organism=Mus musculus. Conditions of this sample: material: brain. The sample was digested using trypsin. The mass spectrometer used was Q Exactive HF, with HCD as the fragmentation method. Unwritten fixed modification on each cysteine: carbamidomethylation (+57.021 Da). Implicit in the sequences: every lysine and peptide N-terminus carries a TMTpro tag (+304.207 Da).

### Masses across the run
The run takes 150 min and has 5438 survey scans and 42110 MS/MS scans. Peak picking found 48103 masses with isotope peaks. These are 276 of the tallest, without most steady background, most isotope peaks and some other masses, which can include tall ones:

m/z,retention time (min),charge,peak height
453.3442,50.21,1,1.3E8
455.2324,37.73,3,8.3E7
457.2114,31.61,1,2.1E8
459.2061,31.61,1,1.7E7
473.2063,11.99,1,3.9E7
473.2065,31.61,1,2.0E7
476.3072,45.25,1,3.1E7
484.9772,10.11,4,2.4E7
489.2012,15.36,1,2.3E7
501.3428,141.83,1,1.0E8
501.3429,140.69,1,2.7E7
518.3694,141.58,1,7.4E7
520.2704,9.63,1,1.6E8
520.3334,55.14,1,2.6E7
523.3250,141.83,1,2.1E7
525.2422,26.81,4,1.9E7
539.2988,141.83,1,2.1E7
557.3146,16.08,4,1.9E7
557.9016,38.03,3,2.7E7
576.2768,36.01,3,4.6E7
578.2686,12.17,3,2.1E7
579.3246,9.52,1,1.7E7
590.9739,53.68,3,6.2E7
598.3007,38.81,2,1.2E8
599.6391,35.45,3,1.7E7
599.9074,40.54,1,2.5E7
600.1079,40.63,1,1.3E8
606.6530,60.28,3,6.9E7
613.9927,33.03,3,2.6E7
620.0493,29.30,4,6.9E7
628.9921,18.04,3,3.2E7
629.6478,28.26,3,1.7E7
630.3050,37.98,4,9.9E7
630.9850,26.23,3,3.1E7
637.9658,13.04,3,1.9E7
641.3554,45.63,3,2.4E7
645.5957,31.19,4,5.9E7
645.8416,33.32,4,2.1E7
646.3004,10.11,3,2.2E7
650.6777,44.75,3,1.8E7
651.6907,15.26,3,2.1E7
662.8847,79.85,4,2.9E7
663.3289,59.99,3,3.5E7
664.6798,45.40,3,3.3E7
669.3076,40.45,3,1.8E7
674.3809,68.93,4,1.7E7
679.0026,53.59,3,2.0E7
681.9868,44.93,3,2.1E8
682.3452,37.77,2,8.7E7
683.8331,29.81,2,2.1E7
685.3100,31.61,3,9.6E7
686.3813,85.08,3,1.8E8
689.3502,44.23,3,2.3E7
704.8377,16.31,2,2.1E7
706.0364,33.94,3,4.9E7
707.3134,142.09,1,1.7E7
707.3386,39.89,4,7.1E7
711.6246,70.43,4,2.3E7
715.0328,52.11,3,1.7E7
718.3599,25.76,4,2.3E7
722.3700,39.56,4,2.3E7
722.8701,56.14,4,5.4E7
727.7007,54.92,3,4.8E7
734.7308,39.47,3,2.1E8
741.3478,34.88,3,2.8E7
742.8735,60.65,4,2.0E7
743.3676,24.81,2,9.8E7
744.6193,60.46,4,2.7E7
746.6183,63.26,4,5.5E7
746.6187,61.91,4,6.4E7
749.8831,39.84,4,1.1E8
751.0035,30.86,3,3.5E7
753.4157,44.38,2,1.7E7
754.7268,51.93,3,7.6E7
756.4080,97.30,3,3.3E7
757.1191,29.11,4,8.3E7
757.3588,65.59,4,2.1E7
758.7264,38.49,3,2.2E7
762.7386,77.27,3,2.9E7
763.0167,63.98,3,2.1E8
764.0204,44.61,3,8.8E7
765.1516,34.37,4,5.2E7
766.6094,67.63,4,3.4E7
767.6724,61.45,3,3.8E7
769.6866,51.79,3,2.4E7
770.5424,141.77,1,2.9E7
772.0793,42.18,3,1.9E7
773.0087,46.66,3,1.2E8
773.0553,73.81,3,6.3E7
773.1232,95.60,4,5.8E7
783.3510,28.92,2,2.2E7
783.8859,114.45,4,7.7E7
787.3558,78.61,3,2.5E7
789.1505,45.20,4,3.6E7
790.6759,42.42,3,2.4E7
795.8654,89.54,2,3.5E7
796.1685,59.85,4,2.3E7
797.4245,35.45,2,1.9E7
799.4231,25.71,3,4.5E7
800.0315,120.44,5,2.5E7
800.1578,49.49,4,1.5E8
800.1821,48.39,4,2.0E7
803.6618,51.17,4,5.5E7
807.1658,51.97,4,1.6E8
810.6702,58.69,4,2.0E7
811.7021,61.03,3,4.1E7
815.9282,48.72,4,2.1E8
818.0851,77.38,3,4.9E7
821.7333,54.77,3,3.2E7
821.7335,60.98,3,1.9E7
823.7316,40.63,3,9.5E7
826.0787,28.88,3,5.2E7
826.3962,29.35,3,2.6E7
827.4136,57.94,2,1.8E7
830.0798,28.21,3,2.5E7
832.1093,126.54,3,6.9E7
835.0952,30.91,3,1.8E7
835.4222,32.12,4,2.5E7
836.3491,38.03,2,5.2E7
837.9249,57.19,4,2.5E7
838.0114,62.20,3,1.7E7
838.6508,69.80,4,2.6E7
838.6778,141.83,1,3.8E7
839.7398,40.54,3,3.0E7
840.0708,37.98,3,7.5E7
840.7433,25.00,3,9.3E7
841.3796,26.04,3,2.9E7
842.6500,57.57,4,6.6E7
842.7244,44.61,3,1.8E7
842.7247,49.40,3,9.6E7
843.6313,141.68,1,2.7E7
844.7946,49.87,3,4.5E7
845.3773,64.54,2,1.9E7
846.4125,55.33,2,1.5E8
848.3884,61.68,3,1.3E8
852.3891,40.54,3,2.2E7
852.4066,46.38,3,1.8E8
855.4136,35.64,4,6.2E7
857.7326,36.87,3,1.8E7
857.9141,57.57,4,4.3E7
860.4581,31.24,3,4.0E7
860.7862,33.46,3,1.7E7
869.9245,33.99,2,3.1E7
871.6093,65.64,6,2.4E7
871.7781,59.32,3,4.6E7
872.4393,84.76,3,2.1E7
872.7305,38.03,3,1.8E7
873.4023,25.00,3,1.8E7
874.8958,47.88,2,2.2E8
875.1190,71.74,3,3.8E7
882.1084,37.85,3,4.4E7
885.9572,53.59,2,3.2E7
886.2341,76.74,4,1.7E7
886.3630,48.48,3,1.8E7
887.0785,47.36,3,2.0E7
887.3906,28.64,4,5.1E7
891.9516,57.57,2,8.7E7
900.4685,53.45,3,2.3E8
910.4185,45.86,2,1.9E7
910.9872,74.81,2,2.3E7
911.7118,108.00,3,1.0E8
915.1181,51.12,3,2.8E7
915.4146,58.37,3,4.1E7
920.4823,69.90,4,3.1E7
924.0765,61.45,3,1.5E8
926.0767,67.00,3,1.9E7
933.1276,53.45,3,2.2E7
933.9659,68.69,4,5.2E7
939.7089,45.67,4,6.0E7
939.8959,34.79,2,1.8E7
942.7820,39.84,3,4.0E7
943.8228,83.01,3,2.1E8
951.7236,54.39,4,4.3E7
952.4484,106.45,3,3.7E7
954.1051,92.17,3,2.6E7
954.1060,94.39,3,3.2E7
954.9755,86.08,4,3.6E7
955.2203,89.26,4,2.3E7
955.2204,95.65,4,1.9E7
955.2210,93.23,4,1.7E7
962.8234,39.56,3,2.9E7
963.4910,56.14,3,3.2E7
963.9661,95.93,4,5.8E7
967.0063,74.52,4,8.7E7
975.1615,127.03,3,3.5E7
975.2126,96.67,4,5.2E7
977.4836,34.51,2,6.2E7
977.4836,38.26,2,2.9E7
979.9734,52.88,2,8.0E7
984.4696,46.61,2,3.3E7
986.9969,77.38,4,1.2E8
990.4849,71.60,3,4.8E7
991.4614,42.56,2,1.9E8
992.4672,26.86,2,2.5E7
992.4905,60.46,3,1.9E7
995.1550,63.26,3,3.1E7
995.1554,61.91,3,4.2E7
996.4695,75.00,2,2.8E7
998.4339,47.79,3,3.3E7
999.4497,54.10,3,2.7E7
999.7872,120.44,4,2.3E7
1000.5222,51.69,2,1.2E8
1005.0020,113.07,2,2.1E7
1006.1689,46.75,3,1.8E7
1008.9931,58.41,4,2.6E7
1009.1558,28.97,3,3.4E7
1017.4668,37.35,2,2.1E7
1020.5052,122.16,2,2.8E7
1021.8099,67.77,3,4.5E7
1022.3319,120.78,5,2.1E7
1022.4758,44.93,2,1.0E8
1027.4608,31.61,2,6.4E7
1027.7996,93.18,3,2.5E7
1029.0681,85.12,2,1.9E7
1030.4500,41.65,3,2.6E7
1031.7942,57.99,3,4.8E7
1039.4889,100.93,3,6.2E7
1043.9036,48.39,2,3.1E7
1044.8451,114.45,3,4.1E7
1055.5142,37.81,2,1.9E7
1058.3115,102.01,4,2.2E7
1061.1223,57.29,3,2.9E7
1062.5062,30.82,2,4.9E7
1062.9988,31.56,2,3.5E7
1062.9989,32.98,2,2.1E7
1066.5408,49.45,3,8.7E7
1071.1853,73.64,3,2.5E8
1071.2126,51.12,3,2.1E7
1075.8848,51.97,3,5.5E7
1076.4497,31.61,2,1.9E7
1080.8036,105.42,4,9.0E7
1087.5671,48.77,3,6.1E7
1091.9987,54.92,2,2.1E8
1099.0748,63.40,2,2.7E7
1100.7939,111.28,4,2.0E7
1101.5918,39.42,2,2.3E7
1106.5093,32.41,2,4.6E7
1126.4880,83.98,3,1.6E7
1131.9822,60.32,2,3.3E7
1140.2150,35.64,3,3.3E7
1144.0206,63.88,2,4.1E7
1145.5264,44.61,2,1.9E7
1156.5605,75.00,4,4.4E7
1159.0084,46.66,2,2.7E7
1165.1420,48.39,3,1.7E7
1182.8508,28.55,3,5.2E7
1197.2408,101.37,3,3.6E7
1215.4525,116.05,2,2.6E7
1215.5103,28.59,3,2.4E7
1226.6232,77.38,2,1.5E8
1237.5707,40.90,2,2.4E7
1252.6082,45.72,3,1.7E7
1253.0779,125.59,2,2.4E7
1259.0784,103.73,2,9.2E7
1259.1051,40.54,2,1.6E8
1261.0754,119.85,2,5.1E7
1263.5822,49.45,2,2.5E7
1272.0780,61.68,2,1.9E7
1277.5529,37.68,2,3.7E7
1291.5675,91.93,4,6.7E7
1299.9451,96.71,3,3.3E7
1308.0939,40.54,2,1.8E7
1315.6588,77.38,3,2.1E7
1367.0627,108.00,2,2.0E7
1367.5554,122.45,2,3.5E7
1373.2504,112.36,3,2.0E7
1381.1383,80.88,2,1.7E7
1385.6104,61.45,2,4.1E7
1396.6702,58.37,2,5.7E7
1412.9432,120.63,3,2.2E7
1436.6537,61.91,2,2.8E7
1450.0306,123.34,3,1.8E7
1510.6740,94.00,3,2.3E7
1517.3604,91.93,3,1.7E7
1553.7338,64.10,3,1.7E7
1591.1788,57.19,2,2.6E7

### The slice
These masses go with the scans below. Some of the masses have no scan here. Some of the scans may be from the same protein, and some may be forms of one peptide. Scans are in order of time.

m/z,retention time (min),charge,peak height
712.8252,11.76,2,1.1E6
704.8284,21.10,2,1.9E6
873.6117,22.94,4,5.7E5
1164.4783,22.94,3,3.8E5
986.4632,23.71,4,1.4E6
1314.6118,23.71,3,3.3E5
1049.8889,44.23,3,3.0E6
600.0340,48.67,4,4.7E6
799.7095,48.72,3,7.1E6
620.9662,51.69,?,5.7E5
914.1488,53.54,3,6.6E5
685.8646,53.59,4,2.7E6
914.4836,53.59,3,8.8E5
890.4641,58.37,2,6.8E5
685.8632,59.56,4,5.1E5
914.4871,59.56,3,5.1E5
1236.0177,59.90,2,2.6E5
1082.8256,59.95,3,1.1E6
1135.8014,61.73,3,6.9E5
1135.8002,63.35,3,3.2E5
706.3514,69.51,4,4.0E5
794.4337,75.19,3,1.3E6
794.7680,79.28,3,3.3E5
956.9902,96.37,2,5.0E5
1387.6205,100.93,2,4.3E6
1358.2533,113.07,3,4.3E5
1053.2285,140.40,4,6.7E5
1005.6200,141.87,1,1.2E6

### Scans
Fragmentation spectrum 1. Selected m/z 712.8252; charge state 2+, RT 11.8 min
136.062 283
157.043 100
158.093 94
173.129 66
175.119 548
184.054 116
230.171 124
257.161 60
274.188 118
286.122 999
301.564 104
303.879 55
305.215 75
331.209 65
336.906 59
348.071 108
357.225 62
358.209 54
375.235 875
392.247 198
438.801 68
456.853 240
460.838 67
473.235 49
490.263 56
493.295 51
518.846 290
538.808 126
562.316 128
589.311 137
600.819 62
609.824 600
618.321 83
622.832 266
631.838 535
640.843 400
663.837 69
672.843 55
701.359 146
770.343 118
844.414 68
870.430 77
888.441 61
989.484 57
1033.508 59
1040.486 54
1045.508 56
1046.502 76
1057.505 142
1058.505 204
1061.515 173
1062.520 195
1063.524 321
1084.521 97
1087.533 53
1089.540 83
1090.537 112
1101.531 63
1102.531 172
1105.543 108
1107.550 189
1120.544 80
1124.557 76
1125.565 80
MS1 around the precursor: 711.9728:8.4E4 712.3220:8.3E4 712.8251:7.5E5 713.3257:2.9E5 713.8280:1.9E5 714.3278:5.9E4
Shortlist: {"STS(+79.97)M(+15.99)QDTVR": 0.98}
Source protein: SH3 and multiple ankyrin repeat domains protein 3 (Shank3, Q4ACU6)
Peak annotations: 175.119 (y1), 274.188 (y2), 375.235 (y3), 490.263 (y4), 618.321 (y5), 392.247 (b1), 493.295 (b2), 158.093 (y1-NH3), 257.161 (y2-NH3), 357.225 (y3-H2O), 358.209 (y3-NH3), 473.235 (y4-NH3), 701.359 (y6-CH4SO), 562.316 (b3-H3PO4), 663.837 (p-H3PO4++), 305.215 (cleaved tag)

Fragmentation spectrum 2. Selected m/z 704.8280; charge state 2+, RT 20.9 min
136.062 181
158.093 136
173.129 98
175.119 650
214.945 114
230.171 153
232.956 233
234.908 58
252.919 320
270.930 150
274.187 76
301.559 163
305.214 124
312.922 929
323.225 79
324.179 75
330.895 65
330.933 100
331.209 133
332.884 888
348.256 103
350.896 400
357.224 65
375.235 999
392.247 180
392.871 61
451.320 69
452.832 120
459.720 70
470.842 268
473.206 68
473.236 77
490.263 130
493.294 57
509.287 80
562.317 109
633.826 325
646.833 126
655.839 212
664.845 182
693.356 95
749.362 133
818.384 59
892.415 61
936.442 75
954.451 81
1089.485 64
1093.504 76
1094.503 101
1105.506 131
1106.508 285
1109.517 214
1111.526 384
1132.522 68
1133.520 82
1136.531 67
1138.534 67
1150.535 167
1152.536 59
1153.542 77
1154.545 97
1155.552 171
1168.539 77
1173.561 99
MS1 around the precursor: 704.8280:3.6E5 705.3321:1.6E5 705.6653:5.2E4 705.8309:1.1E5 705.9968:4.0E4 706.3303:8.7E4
Relative to scan 1, the neutral mass is about 15.99 Da lighter. Shared peaks include that scan's b1, b2, y1, y2, y3 and y4.
Shortlist: {"STS(+79.97)MQDTVR": 0.99}
Source protein: SH3 and multiple ankyrin repeat domains protein 3 (Shank3, Q4ACU6)
Peak annotations: 175.119 (y1), 274.187 (y2), 375.235 (y3), 490.263 (y4), 749.362 (y6), 392.247 (b1), 493.294 (b2), 158.093 (y1-NH3), 357.224 (y3-H2O), 473.236 (y4-NH3), 818.384 (y7-H3PO4), 562.317 (b3-H3PO4), 693.356 (b4-H3PO4), 936.442 (b6-H3PO4), 655.839 (p-H3PO4++), 305.214 (cleaved tag)

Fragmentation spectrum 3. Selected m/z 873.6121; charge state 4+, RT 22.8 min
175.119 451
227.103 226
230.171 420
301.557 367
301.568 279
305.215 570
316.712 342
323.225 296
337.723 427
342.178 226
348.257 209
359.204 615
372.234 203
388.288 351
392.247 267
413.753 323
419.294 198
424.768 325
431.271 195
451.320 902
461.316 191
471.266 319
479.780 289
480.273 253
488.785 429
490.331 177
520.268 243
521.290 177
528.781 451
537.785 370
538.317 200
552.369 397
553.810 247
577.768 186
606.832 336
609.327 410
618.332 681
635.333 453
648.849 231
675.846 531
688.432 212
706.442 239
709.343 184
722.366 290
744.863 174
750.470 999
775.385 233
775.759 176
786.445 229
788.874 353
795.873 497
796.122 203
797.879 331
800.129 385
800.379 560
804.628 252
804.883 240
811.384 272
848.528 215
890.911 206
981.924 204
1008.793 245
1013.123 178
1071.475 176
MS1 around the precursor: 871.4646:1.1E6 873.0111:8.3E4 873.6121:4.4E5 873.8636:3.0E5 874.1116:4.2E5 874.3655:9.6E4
Shortlist: {"RGRS(+79.97)TDDY(+79.97)S(+79.97)EADEDDEEEGKPSR": 0.80, "RGRST(+79.97)DDY(+79.97)S(+79.97)EADEDDEEEGKPSR": 0.10, "RGRS(+79.97)T(+79.97)DDY(+79.97)SEADEDDEEEGKPSR": 0.05, "RGRS(+79.97)T(+79.97)DDYS(+79.97)EADEDDEEEGKPSR": 0.05}
Source protein: Remodeling and spacing factor 1 (Rsf1, E9PWW9)
Peak annotations (top candidate): 175.119 (y1), 359.204 (y3), 848.528 (y5), 424.768 (y5++), 553.810 (y7++), 618.332 (y8++), 675.846 (y9++), 797.879 (y11++), 890.911 (y13++), 461.316 (b1), 337.723 (b3++), 342.178 (y3-NH3), 609.327 (y8-H2O++), 788.874 (y11-H2O++), 372.234 (b4-H3PO4++), 480.273 (b6-H3PO4++), 537.785 (b7-H3PO4++), 577.768 (b7-H2O++), 305.215 (cleaved tag)

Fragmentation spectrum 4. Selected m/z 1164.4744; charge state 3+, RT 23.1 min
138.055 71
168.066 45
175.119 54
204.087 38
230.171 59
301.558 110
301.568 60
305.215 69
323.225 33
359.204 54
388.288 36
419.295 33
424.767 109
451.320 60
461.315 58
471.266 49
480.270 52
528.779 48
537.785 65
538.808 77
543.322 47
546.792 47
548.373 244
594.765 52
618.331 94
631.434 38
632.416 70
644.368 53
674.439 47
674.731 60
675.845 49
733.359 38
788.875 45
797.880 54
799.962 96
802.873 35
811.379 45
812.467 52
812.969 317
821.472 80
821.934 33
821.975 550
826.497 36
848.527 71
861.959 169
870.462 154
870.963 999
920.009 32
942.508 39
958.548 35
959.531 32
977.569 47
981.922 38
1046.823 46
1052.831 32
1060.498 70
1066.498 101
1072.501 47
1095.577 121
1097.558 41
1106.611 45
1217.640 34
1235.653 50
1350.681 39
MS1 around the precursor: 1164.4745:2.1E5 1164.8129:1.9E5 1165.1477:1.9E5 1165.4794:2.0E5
Shortlist: {"RGRS(+79.97)TDDY(+79.97)S(+79.97)EADEDDEEEGKPSR": 0.55, "RGRST(+79.97)DDY(+79.97)S(+79.97)EADEDDEEEGKPSR": 0.35}
Source protein: Remodeling and spacing factor 1 (Rsf1, E9PWW9)
Peak annotations (top candidate): 175.119 (y1), 359.204 (y3), 848.527 (y5), 424.767 (y5++), 977.569 (y6), 1106.611 (y7), 1235.653 (y8), 618.331 (y8++), 1350.681 (y9), 675.845 (y9++), 733.359 (y10++), 797.880 (y11++), 461.315 (b1), 674.439 (b3), 1217.640 (y8-H2O), 788.875 (y11-H2O++), 959.531 (b6-H3PO4), 480.270 (b6-H3PO4++), 537.785 (b7-H3PO4++), 305.215 (cleaved tag)

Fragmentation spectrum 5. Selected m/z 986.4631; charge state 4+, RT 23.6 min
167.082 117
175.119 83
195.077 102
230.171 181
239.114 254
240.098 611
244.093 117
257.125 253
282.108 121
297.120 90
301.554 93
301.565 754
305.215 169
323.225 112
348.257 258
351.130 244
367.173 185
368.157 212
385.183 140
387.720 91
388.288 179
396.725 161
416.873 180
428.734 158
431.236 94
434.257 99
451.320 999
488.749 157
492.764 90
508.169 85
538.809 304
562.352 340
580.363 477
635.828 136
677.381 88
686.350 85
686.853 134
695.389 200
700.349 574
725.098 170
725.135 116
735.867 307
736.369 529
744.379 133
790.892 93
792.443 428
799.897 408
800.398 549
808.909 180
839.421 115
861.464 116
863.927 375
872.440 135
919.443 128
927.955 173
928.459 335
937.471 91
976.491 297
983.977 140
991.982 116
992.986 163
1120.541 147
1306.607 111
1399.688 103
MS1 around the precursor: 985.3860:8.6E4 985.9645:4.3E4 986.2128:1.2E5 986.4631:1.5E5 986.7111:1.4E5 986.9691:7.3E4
Shortlist: {"EREHQASQEAQQQQQQQGLSDQDS(+79.97)PDEK isolated at M+2": 0.99}
Source protein: Transmembrane and coiled-coil domains protein 2 (Tmcc2, Q80W04)
Peak annotations: 451.320 (y1), 580.363 (y2), 695.389 (y3), 792.443 (y4), 396.725 (y4++), 434.257 (b1), 428.734 (b4++), 492.764 (b5++), 635.828 (b8++), 1399.688 (b9), 700.349 (b9++), 735.867 (b10++), 799.897 (b11++), 863.927 (b12++), 927.955 (b13++), 991.982 (b14++), 562.352 (y2-H2O), 677.381 (y3-H2O), 387.720 (y4-H2O++), 861.464 (y5-H3PO4), 431.236 (y5-H3PO4++), 976.491 (y6-H3PO4), 488.749 (y6-H3PO4++), 1306.607 (y9-H3PO4), 790.892 (b11-H2O++), 919.443 (b13-NH3++), 244.093 (int DQ), 257.125 (int QQ), 385.183 (int QQQ), 305.215 (cleaved tag), 736.369 (b10++ 13C), 800.398 (b11++ 13C), 928.459 (b13++ 13C)

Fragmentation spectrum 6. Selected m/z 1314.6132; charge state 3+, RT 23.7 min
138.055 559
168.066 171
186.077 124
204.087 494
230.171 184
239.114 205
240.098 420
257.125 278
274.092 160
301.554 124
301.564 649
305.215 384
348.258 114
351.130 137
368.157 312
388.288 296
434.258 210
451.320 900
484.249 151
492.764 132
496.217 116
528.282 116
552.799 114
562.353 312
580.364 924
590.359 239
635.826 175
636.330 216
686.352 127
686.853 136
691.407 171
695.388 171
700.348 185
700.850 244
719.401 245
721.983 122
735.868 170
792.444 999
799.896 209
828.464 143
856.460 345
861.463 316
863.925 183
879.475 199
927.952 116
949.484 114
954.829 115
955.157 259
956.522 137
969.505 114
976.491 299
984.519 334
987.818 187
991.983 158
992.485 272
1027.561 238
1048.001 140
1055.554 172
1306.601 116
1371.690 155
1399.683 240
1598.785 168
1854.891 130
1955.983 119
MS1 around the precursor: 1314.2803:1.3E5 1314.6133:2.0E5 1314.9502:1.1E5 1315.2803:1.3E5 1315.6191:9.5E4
Shortlist: {"EREHQASQEAQQQQQQQGLSDQDS(+79.97)PDEK isolated at M+1": 0.80, "EREHQASQEAQQQQQQQGLS(+79.97)DQDSPDEK isolated at M+1": 0.15}
Source protein: Transmembrane and coiled-coil domains protein 2 (Tmcc2, Q80W04)
Peak annotations (top candidate): 451.320 (y1), 580.364 (y2), 695.388 (y3), 792.444 (y4), 434.258 (b1), 590.359 (b2), 719.401 (b3), 856.460 (b4), 984.519 (b5), 492.764 (b5++), 1055.554 (b6), 528.282 (b6++), 635.826 (b8++), 1399.683 (b9), 700.348 (b9++), 735.868 (b10++), 1598.785 (b11), 799.896 (b11++), 863.925 (b12++), 1854.891 (b13), 927.952 (b13++), 991.983 (b14++), 562.353 (y2-H2O), 861.463 (y5-H3PO4), 976.491 (y6-H3PO4), 1306.601 (y9-H3PO4), 484.249 (b5-NH3++), 691.407 (a3), 828.464 (a4), 956.522 (a5), 1027.561 (a6), 1371.690 (a9), 257.125 (int QQ), 305.215 (cleaved tag), 636.330 (b8++ 13C), 700.850 (b9++ 13C), 992.485 (b14++ 13C)

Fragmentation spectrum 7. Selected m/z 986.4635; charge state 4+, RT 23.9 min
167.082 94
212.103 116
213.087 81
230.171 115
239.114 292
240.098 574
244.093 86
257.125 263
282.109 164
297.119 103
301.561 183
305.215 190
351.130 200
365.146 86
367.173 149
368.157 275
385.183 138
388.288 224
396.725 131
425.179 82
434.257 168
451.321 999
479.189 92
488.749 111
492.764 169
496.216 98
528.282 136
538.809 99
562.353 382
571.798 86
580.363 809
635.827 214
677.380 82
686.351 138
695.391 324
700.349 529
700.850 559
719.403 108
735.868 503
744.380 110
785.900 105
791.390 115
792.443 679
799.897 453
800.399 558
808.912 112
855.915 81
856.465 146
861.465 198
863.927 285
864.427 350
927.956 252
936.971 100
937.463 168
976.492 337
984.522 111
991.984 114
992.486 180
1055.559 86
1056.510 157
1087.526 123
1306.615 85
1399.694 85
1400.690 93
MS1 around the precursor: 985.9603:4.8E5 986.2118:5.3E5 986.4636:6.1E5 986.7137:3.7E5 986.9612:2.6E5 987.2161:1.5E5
Shortlist: {"EREHQASQEAQQQQQQQGLSDQDS(+79.97)PDEK isolated at M+2": 0.99}
Source protein: Transmembrane and coiled-coil domains protein 2 (Tmcc2, Q80W04)
Peak annotations: 451.321 (y1), 580.363 (y2), 695.391 (y3), 792.443 (y4), 396.725 (y4++), 434.257 (b1), 719.403 (b3), 856.465 (b4), 984.522 (b5), 492.764 (b5++), 1055.559 (b6), 528.282 (b6++), 571.798 (b7++), 635.827 (b8++), 1399.694 (b9), 700.349 (b9++), 735.868 (b10++), 799.897 (b11++), 863.927 (b12++), 927.956 (b13++), 991.984 (b14++), 562.353 (y2-H2O), 677.380 (y3-H2O), 861.465 (y5-H3PO4), 976.492 (y6-H3PO4), 488.749 (y6-H3PO4++), 1306.615 (y9-H3PO4), 791.390 (b11-NH3++), 213.087 (int PD), 244.093 (int DQ), 257.125 (int QQ), 385.183 (int QQQ), 305.215 (cleaved tag), 700.850 (b9++ 13C), 800.399 (b11++ 13C), 864.427 (b12++ 13C), 992.486 (b14++ 13C), 1400.690 (b9 13C)

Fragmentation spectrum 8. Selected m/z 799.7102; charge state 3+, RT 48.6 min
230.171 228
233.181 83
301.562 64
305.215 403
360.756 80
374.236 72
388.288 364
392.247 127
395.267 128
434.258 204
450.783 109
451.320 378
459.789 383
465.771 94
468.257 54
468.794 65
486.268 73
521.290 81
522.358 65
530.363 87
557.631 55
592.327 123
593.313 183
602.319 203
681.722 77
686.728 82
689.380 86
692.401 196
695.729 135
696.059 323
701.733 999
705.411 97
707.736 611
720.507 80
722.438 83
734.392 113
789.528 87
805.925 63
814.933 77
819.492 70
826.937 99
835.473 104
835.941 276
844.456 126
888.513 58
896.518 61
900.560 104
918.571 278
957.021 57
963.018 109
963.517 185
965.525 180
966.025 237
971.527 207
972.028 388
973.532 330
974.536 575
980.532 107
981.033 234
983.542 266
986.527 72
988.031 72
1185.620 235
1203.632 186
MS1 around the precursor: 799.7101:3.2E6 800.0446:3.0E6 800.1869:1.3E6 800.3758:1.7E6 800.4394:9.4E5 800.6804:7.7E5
Shortlist: {"ESALS(+79.97)RAS(+79.97)DES(+79.97)LRK": 0.98}
Source protein: Sodium-dependent phosphate transporter 2 (Slc20a2, Q80UP8)
Peak annotations: 451.320 (y1), 720.507 (y3), 360.756 (y3++), 434.258 (b1), 521.290 (b2), 592.327 (b3), 705.411 (b4), 789.528 (y4-H3PO4), 395.267 (y4-H3PO4++), 918.571 (y5-H3PO4), 459.789 (y5-H3PO4++), 465.771 (b6-H3PO4++), 305.215 (cleaved tag)

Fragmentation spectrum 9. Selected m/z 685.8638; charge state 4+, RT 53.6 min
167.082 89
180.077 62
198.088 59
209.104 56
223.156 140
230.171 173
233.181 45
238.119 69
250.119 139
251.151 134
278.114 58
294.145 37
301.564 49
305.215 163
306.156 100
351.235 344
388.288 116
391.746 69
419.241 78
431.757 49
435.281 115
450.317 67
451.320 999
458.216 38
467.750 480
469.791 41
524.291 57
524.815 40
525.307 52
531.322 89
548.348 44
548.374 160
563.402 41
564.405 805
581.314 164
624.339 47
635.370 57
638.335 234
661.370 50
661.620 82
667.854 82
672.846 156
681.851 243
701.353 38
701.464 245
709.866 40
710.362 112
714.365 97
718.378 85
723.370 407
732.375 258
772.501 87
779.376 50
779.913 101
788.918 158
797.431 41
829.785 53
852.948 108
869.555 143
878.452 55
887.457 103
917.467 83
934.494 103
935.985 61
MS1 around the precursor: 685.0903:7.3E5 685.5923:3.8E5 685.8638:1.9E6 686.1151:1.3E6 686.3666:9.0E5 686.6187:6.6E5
Shortlist: {"SRPSSDLNNSTLQS(+79.97)PAHLK": 0.98}
Source protein: Serine/threonine-protein kinase MARK1 (Mark1, Q8VHJ5)
Peak annotations: 451.320 (y1), 564.405 (y2), 701.464 (y3), 351.235 (y3++), 772.501 (y4), 869.555 (y5), 435.281 (y5++), 548.348 (b2), 934.494 (b6), 467.750 (b6++), 524.291 (b7++), 581.314 (b8++), 638.335 (b9++), 681.851 (b10++), 732.375 (b11++), 788.918 (b12++), 852.948 (b13++), 469.791 (y6-H3PO4++), 531.322 (b2-NH3), 917.467 (b6-NH3), 672.846 (b10-H2O++), 723.370 (b11-H2O++), 779.913 (b12-H2O++), 887.457 (b14-H3PO4++), 935.985 (b15-H3PO4++), 661.370 (p-H3PO4++++), 209.104 (int AH), 223.156 (int HL-CO), 251.151 (int HL), 306.156 (int PAH), 419.241 (int PAHL), 305.215 (cleaved tag), 661.620 (p-H3PO4++++ 13C)

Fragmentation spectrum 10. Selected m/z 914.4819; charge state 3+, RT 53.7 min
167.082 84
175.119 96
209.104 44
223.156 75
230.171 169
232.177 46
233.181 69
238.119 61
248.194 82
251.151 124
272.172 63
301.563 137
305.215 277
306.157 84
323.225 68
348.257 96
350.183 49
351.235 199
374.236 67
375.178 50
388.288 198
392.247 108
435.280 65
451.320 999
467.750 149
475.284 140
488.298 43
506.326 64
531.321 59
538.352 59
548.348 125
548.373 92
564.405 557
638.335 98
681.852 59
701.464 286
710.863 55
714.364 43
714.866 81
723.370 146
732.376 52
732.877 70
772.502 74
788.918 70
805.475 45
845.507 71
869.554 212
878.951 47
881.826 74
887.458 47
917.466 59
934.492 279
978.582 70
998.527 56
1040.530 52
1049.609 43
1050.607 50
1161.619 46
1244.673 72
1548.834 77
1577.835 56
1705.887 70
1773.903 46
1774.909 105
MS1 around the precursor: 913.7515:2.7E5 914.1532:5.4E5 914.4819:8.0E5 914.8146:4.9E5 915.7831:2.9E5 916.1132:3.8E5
Shortlist: {"SRPSSDLNNSTLQS(+79.97)PAHLK isolated at M+1": 0.95}
Source protein: Serine/threonine-protein kinase MARK1 (Mark1, Q8VHJ5)
Peak annotations: 451.320 (y1), 564.405 (y2), 701.464 (y3), 351.235 (y3++), 772.502 (y4), 869.554 (y5), 435.280 (y5++), 392.247 (b1), 548.348 (b2), 934.492 (b6), 467.750 (b6++), 1161.619 (b8), 638.335 (b9++), 681.852 (b10++), 732.376 (b11++), 788.918 (b12++), 531.321 (b2-NH3), 917.466 (b6-NH3), 723.370 (b11-H2O++), 1773.903 (b14-H3PO4), 887.458 (b14-H3PO4++), 209.104 (int AH), 223.156 (int HL-CO), 251.151 (int HL), 306.157 (int PAH), 305.215 (cleaved tag), 732.877 (b11++ 13C), 1774.909 (b14-H3PO4 13C)

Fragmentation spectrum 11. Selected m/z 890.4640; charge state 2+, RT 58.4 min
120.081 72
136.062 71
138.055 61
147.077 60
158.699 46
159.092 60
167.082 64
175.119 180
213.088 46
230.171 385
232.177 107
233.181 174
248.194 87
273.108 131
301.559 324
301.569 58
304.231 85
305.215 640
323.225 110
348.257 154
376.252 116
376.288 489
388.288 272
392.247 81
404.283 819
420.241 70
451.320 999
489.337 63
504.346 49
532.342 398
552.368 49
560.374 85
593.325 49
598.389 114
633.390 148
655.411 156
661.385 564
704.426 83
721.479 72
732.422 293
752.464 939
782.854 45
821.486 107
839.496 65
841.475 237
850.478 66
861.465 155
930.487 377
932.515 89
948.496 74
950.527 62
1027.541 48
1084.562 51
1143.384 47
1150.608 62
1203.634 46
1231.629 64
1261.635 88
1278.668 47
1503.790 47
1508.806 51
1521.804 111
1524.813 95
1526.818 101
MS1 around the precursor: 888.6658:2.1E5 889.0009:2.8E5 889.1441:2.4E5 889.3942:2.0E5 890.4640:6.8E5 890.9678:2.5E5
Shortlist: {"VQEAES(+79.97)PGFK": 0.99}
Source protein: Sodium-dependent phosphate transporter 2 (Slc20a2, Q80UP8)
Peak annotations: 451.320 (y1), 598.389 (y2), 655.411 (y3), 752.464 (y4), 404.283 (b1), 532.342 (b2), 661.385 (b3), 732.422 (b4), 861.465 (b5), 821.486 (y5-H3PO4), 950.527 (y6-H3PO4), 1150.608 (y8-H3PO4), 1278.668 (y9-H3PO4), 930.487 (b6-H3PO4), 1027.541 (b7-H3PO4), 1084.562 (b8-H3PO4), 1231.629 (b9-H3PO4), 376.288 (a1), 504.346 (a2), 633.390 (a3), 704.426 (a4), 841.475 (p-H3PO4++), 120.081 (imm F), 305.215 (cleaved tag)

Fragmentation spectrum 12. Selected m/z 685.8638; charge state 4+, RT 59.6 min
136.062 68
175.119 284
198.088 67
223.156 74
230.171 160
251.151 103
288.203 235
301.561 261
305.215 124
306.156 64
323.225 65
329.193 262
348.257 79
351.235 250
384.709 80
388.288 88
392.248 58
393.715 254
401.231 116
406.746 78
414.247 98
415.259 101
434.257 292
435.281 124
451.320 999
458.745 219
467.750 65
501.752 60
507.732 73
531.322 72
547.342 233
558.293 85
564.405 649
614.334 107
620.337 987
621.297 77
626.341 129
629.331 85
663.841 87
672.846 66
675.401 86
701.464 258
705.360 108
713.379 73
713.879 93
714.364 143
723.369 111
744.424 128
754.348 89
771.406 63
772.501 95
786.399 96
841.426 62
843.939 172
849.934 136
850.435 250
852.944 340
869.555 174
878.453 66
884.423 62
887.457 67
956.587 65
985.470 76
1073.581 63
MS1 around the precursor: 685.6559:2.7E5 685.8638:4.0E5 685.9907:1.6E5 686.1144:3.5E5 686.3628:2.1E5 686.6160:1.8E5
Same precursor as scan 9, but 6 min later. A modification may sit on another residue here, which would move the fragments between the two sites. The peaks in common include that scan's y1, y2, y3, y3++, y4, y5 and y5++.
Shortlist: {"SRPSS(+79.97)DLNNSTLQSPAHLK": 0.65, "SRPS(+79.97)SDLNNSTLQSPAHLK": 0.35}
Source protein: Serine/threonine-protein kinase MARK1 (Mark1, Q8VHJ5)
Peak annotations (top candidate): 451.320 (y1), 564.405 (y2), 701.464 (y3), 351.235 (y3++), 772.501 (y4), 869.555 (y5), 435.281 (y5++), 956.587 (y6), 392.248 (b1), 507.732 (b6++), 621.297 (b8++), 531.322 (b2-NH3), 401.231 (b5-H3PO4++), 458.745 (b6-H3PO4++), 629.331 (b9-H3PO4++), 672.846 (b10-H3PO4++), 723.369 (b11-H3PO4++), 843.939 (b13-H3PO4++), 884.423 (b13-NH3++), 887.457 (b14-H3PO4++), 306.156 (int PAH), 305.215 (cleaved tag)

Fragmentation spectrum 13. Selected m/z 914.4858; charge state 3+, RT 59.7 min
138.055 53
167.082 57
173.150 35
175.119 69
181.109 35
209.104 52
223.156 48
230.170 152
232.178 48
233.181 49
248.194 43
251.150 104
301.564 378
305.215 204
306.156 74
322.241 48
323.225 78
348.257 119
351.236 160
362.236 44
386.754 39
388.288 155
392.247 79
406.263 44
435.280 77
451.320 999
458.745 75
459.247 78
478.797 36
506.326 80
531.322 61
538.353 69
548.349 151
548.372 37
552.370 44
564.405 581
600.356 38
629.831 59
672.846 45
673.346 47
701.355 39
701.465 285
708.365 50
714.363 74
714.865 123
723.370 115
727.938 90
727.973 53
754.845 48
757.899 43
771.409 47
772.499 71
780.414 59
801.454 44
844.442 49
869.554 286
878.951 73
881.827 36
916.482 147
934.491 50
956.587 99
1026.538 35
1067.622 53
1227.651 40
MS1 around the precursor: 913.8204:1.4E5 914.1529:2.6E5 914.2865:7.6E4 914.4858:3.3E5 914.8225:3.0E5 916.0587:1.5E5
Shortlist: {"SRPSS(+79.97)DLNNSTLQSPAHLK isolated at M+1": 0.55, "SRPS(+79.97)SDLNNSTLQSPAHLK isolated at M+1": 0.30, "SRPSSDLNNS(+79.97)TLQSPAHLK isolated at M+1": 0.10}
Source protein: Serine/threonine-protein kinase MARK1 (Mark1, Q8VHJ5)
Peak annotations (top candidate): 451.320 (y1), 564.405 (y2), 701.465 (y3), 351.236 (y3++), 772.499 (y4), 386.754 (y4++), 869.554 (y5), 435.280 (y5++), 956.587 (y6), 478.797 (y6++), 392.247 (b1), 548.349 (b2), 1067.622 (y7-NH3), 531.322 (b2-NH3), 801.454 (b5-H3PO4), 916.482 (b6-H3PO4), 458.745 (b6-H3PO4++), 672.846 (b10-H3PO4++), 723.370 (b11-H3PO4++), 181.109 (int AH-CO), 209.104 (int AH), 223.156 (int HL-CO), 251.150 (int HL), 306.156 (int PAH), 305.215 (cleaved tag), 459.247 (b6-H3PO4++ 13C), 673.346 (b10-H3PO4++ 13C)

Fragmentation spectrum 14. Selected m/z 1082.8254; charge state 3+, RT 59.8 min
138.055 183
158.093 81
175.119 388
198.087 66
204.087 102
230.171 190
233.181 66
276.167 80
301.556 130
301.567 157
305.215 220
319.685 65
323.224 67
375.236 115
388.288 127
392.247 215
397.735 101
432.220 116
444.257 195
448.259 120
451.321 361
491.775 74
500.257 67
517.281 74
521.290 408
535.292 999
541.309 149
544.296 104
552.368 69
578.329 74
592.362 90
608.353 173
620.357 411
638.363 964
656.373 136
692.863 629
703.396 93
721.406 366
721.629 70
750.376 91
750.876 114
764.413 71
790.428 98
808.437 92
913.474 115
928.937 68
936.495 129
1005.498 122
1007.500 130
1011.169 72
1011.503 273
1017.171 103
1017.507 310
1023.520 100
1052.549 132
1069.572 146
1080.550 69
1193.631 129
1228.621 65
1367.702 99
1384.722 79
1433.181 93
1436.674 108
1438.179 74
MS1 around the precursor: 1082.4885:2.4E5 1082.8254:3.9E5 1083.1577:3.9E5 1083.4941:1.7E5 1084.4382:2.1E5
Shortlist: {"SEVTSQSGLSNSS(+79.97)DSLDSSTRPPS(+79.97)VTR isolated at M+1": 0.40, "SEVTSQSGLSNS(+79.97)SDSLDSSTRPPS(+79.97)VTR isolated at M+1": 0.30, "SEVTSQSGLS(+79.97)NSSDSLDSSTRPPS(+79.97)VTR isolated at M+1": 0.25}
Source protein: Disks large-associated protein 4 (Dlgap4, B1AZP2)
Peak annotations (top candidate): 175.119 (y1), 276.167 (y2), 375.236 (y3), 392.247 (b1), 521.290 (b2), 620.357 (b3), 721.406 (b4), 808.437 (b5), 936.495 (b6), 1023.520 (b7), 1080.550 (b8), 1193.631 (b9), 158.093 (y1-NH3), 444.257 (y4-H3PO4), 541.309 (y5-H3PO4), 638.363 (y6-H3PO4), 319.685 (y6-H3PO4++), 397.735 (y7-H3PO4++), 448.259 (y8-H3PO4++), 491.775 (y9-H3PO4++), 1069.572 (y10-H3PO4), 535.292 (y10-H3PO4++), 1384.722 (y13-H3PO4), 692.863 (y13-H3PO4++), 750.376 (y14-H3PO4++), 703.396 (b4-H2O), 790.428 (b5-H2O), 1436.674 (b25-H3PO4++), 592.362 (a3), 1052.549 (a8), 432.220 (int SSTR), 305.215 (cleaved tag), 750.876 (y14-H3PO4++ 13C)

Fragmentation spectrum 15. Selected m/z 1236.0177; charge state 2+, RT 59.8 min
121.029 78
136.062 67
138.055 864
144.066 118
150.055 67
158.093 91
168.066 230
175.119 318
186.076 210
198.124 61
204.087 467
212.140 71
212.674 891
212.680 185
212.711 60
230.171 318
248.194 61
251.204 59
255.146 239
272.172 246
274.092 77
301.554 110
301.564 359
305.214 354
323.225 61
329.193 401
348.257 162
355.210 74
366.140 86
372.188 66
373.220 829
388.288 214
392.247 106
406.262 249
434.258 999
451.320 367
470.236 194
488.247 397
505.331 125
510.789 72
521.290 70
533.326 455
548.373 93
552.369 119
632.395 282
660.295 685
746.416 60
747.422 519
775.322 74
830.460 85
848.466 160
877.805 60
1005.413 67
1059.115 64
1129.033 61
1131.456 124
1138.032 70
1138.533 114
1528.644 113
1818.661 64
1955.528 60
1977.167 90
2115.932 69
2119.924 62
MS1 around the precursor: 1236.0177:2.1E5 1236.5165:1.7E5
Shortlist: {"EVVDTLS(+79.97)NGS(+79.97)ETDGDDTPR": 0.85, "EVVDTLS(+79.97)NGSET(+79.97)DGDDTPR": 0.05}
Source protein: Trafficking protein particle complex subunit 12 (Trappc12, Q8K2L8)
Peak annotations (top candidate): 175.119 (y1), 272.172 (y2), 373.220 (y3), 488.247 (y4), 660.295 (y6), 775.322 (y7), 1005.413 (y9), 434.258 (b1), 533.326 (b2), 632.395 (b3), 747.422 (b4), 848.466 (b5), 158.093 (y1-NH3), 255.146 (y2-NH3), 355.210 (y3-H2O), 470.236 (y4-H2O), 1131.456 (y11-H3PO4), 830.460 (b5-H2O), 406.262 (a1), 505.331 (a2), 305.214 (cleaved tag)

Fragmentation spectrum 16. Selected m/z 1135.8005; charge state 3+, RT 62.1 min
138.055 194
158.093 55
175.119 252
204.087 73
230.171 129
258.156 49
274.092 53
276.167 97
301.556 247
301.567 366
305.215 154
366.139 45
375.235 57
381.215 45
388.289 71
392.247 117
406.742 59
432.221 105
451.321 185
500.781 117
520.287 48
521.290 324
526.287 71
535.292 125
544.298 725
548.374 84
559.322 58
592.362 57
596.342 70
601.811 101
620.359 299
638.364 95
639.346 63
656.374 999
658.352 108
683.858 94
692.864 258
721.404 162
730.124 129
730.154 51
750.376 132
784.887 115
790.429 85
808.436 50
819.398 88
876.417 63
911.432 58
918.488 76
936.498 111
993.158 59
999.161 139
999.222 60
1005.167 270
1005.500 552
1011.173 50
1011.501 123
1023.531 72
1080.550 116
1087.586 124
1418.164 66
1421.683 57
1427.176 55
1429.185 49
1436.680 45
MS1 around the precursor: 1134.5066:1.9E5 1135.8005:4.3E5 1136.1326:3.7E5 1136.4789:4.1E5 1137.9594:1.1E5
Shortlist: {"SEVTSQSGLS(+79.97)NS(+79.97)S(+79.97)DS(+79.97)LDSSTRPPSVTR": 0.90}
Source protein: Disks large-associated protein 4 (Dlgap4, B1AZP2)
Peak annotations: 175.119 (y1), 276.167 (y2), 375.235 (y3), 559.322 (y5), 656.374 (y6), 406.742 (y7++), 500.781 (y9++), 1087.586 (y10), 544.298 (y10++), 601.811 (y11++), 658.352 (y12++), 392.247 (b1), 521.290 (b2), 620.359 (b3), 721.404 (b4), 808.436 (b5), 936.498 (b6), 1023.531 (b7), 1080.550 (b8), 158.093 (y1-NH3), 258.156 (y2-H2O), 638.364 (y6-H2O), 639.346 (y6-NH3), 535.292 (y10-H2O++), 692.864 (y13-H3PO4++), 750.376 (y14-H3PO4++), 790.429 (b5-H2O), 918.488 (b6-H2O), 592.362 (a3), 381.215 (int PPSV), 432.221 (int SSTR), 305.215 (cleaved tag)

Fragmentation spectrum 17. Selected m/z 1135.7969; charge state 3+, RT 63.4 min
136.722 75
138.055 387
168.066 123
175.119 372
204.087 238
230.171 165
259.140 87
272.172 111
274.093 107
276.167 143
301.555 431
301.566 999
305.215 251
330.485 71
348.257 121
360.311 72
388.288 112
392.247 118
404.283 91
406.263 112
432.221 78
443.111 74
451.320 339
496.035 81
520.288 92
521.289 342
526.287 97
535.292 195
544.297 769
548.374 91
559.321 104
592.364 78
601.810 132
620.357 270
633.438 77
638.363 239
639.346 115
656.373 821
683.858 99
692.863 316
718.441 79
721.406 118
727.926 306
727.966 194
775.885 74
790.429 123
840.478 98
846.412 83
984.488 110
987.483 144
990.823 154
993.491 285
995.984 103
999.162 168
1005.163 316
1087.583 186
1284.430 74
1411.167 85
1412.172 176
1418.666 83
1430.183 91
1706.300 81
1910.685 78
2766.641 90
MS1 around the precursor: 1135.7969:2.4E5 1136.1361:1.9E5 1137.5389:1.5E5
The same precursor as scan 16. A modification may sit on another residue here, which would move the fragments between the two sites. The peaks in common include that scan's b4, y1, y2, y5, y6, y10, y10++ and y11++.
Shortlist: {"SEVTS(+79.97)QS(+79.97)GLS(+79.97)NSSDS(+79.97)LDSSTRPPSVTR": 0.80, "none of these": 0.20}
Source protein: Disks large-associated protein 4 (Dlgap4, B1AZP2), if the peptide is right
Peak annotations: 175.119 (y1), 276.167 (y2), 559.321 (y5), 656.373 (y6), 1087.583 (y10), 544.297 (y10++), 601.810 (y11++), 392.247 (b1), 521.289 (b2), 620.357 (b3), 721.406 (b4), 259.140 (y2-NH3), 638.363 (y6-H2O), 639.346 (y6-NH3), 535.292 (y10-H2O++), 692.863 (y13-H3PO4++), 790.429 (b5-H3PO4), 592.364 (a3), 432.221 (int SSTR), 305.215 (cleaved tag)

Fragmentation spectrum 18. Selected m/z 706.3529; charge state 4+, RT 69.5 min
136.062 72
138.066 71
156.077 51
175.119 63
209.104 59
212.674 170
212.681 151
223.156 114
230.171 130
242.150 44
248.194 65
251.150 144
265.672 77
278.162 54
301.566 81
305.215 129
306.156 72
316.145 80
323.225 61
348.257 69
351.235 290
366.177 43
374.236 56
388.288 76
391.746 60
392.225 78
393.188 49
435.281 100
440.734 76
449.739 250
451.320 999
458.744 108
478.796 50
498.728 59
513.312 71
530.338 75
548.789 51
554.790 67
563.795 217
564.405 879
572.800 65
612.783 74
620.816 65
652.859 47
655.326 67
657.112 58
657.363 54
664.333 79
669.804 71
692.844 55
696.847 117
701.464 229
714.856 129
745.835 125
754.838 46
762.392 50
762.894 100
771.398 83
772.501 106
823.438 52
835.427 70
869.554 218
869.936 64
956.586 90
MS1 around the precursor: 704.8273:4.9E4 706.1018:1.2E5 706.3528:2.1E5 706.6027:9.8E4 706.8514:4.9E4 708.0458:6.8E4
Shortlist: {"S(+79.97)RPS(+79.97)SDLN(+0.98)NSTLQSPAHLK isolated at M+1": 0.80, "S(+79.97)RPS(+79.97)SDLNN(+0.98)STLQSPAHLK isolated at M+1": 0.10}
Source protein: Serine/threonine-protein kinase MARK1 (Mark1, Q8VHJ5)
Peak annotations (top candidate): 451.320 (y1), 564.405 (y2), 701.464 (y3), 351.235 (y3++), 772.501 (y4), 869.554 (y5), 435.281 (y5++), 956.586 (y6), 478.796 (y6++), 530.338 (b2-H3PO4), 265.672 (b2-H3PO4++), 498.728 (b6-H3PO4++), 612.783 (b8-H3PO4++), 669.804 (b9-H3PO4++), 209.104 (int AH), 223.156 (int HL-CO), 242.150 (int LQ), 251.150 (int HL), 306.156 (int PAH), 393.188 (int SPAH), 305.215 (cleaved tag)

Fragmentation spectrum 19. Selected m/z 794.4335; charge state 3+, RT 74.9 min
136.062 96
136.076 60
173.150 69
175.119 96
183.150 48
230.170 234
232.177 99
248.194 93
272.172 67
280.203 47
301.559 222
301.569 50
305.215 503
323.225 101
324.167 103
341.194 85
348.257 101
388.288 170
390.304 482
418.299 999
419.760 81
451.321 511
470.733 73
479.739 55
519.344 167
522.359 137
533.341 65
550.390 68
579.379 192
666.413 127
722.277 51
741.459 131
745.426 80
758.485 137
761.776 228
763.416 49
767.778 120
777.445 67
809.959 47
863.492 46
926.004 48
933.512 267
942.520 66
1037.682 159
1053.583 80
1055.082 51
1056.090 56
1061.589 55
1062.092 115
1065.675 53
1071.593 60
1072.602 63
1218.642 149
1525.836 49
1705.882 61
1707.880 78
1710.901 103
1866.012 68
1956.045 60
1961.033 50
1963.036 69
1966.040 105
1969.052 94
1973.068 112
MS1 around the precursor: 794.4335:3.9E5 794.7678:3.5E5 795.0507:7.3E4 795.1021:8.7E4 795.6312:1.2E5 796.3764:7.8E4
Shortlist: {"LPSRPPLPGSGGS(+79.97)QSGAK": 0.80, "LPSRPPLPGS(+79.97)GGSQSGAK": 0.20}
Source protein: Protein phosphatase methylesterase 1 (Ppme1, Q8BVQ5)
Peak annotations (top candidate): 451.321 (y1), 522.359 (y2), 579.379 (y3), 666.413 (y4), 418.299 (b1), 758.485 (b4), 1065.675 (b7), 533.341 (b7++), 777.445 (y5-NH3), 863.492 (y6-H3PO4), 1218.642 (y11-H3PO4), 1525.836 (y14-H3PO4), 763.416 (y14-H3PO4++), 1866.012 (y17-H3PO4), 933.512 (y17-H3PO4++), 741.459 (b4-NH3), 419.760 (b5-NH3++), 745.426 (b13-H3PO4++), 390.304 (a1), 1037.682 (a7), 761.776 (p-H3PO4+++), 341.194 (int PSR), 305.215 (cleaved tag)

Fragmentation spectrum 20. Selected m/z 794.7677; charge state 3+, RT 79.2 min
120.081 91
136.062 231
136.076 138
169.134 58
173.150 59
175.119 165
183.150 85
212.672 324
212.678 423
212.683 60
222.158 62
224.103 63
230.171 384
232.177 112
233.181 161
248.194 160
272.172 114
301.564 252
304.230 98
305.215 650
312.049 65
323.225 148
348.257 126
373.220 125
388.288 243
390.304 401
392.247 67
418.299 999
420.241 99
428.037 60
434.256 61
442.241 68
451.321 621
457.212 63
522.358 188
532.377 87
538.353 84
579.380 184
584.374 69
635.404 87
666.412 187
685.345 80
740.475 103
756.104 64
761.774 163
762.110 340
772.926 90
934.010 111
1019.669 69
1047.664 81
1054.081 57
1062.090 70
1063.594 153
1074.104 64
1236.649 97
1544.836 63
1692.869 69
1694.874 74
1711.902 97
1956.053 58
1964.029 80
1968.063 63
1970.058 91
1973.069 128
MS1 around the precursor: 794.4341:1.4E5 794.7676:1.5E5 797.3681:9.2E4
Shortlist: {"LPS(+79.97)RPPLPGSGGSQSGAK isolated at M+1": 0.85, "none of these": 0.15}
Source protein: Protein phosphatase methylesterase 1 (Ppme1, Q8BVQ5)
Peak annotations: 451.321 (y1), 522.358 (y2), 579.380 (y3), 666.412 (y4), 1236.649 (y11), 418.299 (b1), 584.374 (b3-H3PO4), 740.475 (b4-H3PO4), 1047.664 (b7-H3PO4), 390.304 (a1), 761.774 (p-H3PO4+++), 305.215 (cleaved tag), 762.110 (p-H3PO4+++ 13C)

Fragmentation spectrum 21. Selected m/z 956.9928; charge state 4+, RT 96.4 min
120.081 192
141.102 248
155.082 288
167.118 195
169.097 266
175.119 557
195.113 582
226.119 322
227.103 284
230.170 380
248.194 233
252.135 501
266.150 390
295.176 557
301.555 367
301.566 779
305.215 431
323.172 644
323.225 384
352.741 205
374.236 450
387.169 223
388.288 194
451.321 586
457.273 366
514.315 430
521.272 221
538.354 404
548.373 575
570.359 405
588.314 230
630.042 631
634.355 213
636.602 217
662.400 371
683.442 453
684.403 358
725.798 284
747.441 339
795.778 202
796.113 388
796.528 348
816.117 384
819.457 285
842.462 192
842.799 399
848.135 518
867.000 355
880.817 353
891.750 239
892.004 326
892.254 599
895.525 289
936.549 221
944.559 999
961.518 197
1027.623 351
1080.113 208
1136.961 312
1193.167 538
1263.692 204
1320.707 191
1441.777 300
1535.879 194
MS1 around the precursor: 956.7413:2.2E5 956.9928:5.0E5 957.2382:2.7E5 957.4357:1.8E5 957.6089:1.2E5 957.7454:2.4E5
Shortlist: {"S(+79.97)M(+15.99)IILQDS(+79.97)APEVGDVPRPAPAATPPERPK isolated at M+1": 0.98}
Source protein: SH3 and multiple ankyrin repeat domains protein 3 (Shank3, Q4ACU6)
Peak annotations: 451.321 (y1), 548.373 (y2), 352.741 (y3++), 1027.623 (y6), 514.315 (y6++), 684.403 (y10++), 1535.879 (y12), 944.559 (y15++), 630.042 (y15+++), 1080.113 (y18++), 1193.167 (y20++), 795.778 (y20+++), 819.457 (y21+++), 457.273 (y5-NH3++), 1320.707 (y23-H3PO4++), 521.272 (b2-H3PO4), 634.355 (b3-H3PO4), 747.441 (b4-H3PO4), 266.150 (int PAP), 305.215 (cleaved tag), 796.113 (y20+++ 13C)

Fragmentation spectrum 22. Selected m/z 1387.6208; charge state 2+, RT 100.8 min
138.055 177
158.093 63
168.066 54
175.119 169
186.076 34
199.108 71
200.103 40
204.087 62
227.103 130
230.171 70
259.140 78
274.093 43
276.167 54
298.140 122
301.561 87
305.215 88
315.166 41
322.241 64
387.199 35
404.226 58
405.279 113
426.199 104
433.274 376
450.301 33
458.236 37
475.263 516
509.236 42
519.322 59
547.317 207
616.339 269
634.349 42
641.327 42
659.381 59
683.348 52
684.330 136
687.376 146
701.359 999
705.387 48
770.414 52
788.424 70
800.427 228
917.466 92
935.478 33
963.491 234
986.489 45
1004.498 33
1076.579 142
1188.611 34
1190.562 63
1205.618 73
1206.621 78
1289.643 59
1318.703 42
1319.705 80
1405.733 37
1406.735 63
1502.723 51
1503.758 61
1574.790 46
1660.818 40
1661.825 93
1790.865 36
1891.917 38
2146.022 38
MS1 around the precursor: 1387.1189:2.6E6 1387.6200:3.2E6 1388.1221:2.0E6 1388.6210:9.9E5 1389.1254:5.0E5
Shortlist: {"QNSAT(+79.97)ESADS(+79.97)IEIYVPEAQTR isolated at M+1": 0.65, "QNSATES(+79.97)ADS(+79.97)IEIYVPEAQTR isolated at M+1": 0.30}
Source protein: Disks large-associated protein 4 (Dlgap4, B1AZP2)
Peak annotations (top candidate): 175.119 (y1), 276.167 (y2), 404.226 (y3), 475.263 (y4), 701.359 (y6), 800.427 (y7), 963.491 (y8), 1076.579 (y9), 1205.618 (y10), 1318.703 (y11), 433.274 (b1), 547.317 (b2), 634.349 (b3), 705.387 (b4), 158.093 (y1-NH3), 259.140 (y2-NH3), 387.199 (y3-NH3), 458.236 (y4-NH3), 683.348 (y6-H2O), 684.330 (y6-NH3), 1660.818 (y15-H3PO4), 616.339 (b3-H2O), 687.376 (b4-H2O), 788.424 (b5-H3PO4), 917.466 (b6-H3PO4), 1004.498 (b7-H3PO4), 1190.562 (b9-H3PO4), 405.279 (a1), 519.322 (a2), 199.108 (int PE-CO), 200.103 (int AQ), 227.103 (int PE), 298.140 (int PEA), 426.199 (int PEAQ), 305.215 (cleaved tag), 1206.621 (y10 13C), 1319.705 (y11 13C), 1661.825 (y15-H3PO4 13C)

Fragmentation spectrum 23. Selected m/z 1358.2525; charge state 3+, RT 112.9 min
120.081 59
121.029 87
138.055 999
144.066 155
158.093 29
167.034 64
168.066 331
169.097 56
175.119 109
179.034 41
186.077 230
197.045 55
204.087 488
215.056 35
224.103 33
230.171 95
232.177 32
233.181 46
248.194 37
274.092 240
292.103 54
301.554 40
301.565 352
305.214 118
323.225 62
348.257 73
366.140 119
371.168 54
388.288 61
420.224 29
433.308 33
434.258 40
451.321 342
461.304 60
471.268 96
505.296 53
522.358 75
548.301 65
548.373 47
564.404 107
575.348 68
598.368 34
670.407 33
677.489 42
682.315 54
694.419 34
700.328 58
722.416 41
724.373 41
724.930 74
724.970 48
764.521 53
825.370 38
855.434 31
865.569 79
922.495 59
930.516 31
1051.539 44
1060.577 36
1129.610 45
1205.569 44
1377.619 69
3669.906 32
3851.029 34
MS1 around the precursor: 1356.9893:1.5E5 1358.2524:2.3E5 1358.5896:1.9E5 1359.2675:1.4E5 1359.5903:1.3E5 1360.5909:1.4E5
Shortlist: {"QDRENEEGDTGNWYSSDEDEGGS(+79.97)S(+79.97)VTSILK": 0.15, "QDRENEEGDTGNWYS(+79.97)S(+79.97)DEDEGGSSVTSILK": 0.10, "QDRENEEGDTGNWY(+79.97)SS(+79.97)DEDEGGSSVTSILK": 0.10, "QDRENEEGDTGNWYSS(+79.97)DEDEGGSS(+79.97)VTSILK": 0.10, "none of these": 0.55}
Source protein: Zinc finger CCCH domain-containing protein 4 (Zc3h4, Q6ZPZ3), if the peptide is right
Peak annotations (top candidate): 451.321 (y1), 564.404 (y2), 677.489 (y3), 764.521 (y4), 865.569 (y5), 548.301 (b2), 1205.569 (b7), 1377.619 (b9), 825.370 (b12++), 433.308 (y1-H2O), 305.214 (cleaved tag)

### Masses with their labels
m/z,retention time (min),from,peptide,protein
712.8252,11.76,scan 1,STS(+79.97)M(+15.99)QDTVR,Shank3
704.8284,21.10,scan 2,STS(+79.97)MQDTVR,Shank3
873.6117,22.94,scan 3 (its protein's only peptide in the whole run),RGRS(+79.97)TDDY(+79.97)S(+79.97)EADEDDEEEGKPSR (site uncertain),Rsf1 (rests on one peptide)
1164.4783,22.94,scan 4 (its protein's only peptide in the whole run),RGRS(+79.97)TDDY(+79.97)S(+79.97)EADEDDEEEGKPSR (site uncertain),Rsf1 (rests on one peptide)
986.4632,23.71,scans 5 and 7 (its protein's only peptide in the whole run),EREHQASQEAQQQQQQQGLSDQDS(+79.97)PDEK isolated at M+2,Tmcc2 (rests on one peptide)
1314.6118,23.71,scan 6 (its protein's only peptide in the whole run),EREHQASQEAQQQQQQQGLSDQDS(+79.97)PDEK isolated at M+1 (site uncertain),Tmcc2 (rests on one peptide)
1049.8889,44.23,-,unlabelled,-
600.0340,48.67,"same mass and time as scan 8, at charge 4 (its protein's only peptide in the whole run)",ESALS(+79.97)RAS(+79.97)DES(+79.97)LRK,Slc20a2 (rests on one peptide)
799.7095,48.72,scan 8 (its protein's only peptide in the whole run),ESALS(+79.97)RAS(+79.97)DES(+79.97)LRK,Slc20a2 (rests on one peptide)
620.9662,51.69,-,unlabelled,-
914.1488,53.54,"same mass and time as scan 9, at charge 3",SRPSSDLNNSTLQS(+79.97)PAHLK,Mark1
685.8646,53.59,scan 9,SRPSSDLNNSTLQS(+79.97)PAHLK,Mark1
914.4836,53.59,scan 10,SRPSSDLNNSTLQS(+79.97)PAHLK isolated at M+1,Mark1
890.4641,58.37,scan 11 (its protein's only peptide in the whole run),VQEAES(+79.97)PGFK,Slc20a2 (rests on one peptide)
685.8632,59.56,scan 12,SRPSS(+79.97)DLNNSTLQSPAHLK (site uncertain),Mark1
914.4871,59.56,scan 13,SRPSS(+79.97)DLNNSTLQSPAHLK isolated at M+1 (site uncertain),Mark1
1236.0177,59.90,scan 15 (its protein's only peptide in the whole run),EVVDTLS(+79.97)NGS(+79.97)ETDGDDTPR (site uncertain),Trappc12 (rests on one peptide)
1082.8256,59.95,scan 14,SEVTSQSGLSNSS(+79.97)DSLDSSTRPPS(+79.97)VTR isolated at M+1 (site uncertain),Dlgap4
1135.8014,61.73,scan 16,SEVTSQSGLS(+79.97)NS(+79.97)S(+79.97)DS(+79.97)LDSSTRPPSVTR,Dlgap4
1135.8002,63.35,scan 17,SEVTS(+79.97)QS(+79.97)GLS(+79.97)NSSDS(+79.97)LDSSTRPPSVTR (uncertain),"Dlgap4, if the peptide is right"
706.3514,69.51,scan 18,S(+79.97)RPS(+79.97)SDLN(+0.98)NSTLQSPAHLK isolated at M+1 (uncertain),Mark1
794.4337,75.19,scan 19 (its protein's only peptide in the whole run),LPSRPPLPGSGGS(+79.97)QSGAK (site uncertain),Ppme1 (rests on one peptide)
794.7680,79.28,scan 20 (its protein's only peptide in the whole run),LPS(+79.97)RPPLPGSGGSQSGAK isolated at M+1,Ppme1 (rests on one peptide)
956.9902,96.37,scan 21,S(+79.97)M(+15.99)IILQDS(+79.97)APEVGDVPRPAPAATPPERPK isolated at M+1,Shank3
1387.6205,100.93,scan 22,QNSAT(+79.97)ESADS(+79.97)IEIYVPEAQTR isolated at M+1 (site uncertain),Dlgap4
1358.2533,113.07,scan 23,QDRENEEGDTGNWYSSDEDEGGS(+79.97)S(+79.97)VTSILK (only a guess),"Zc3h4, if the peptide is right"
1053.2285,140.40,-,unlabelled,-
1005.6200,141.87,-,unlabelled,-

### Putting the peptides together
- Scans 1, 2 and 21: 2 peptides of SH3 and multiple ankyrin repeat domains protein 3 (Shank3, Q4ACU6). These scans cover residues 799-807 and 890-918 of its 1730 residues.
- Scans 8 and 11: 2 peptides of Sodium-dependent phosphate transporter 2 (Slc20a2, Q80UP8). These scans cover residues 249-272 of its 656 residues.
- Scans 14, 16 and 22: 2 peptides of Disks large-associated protein 4 (Dlgap4, B1AZP2). These scans cover residues 597-623 and 971-991 of its 992 residues. Scan 17 may belong here too.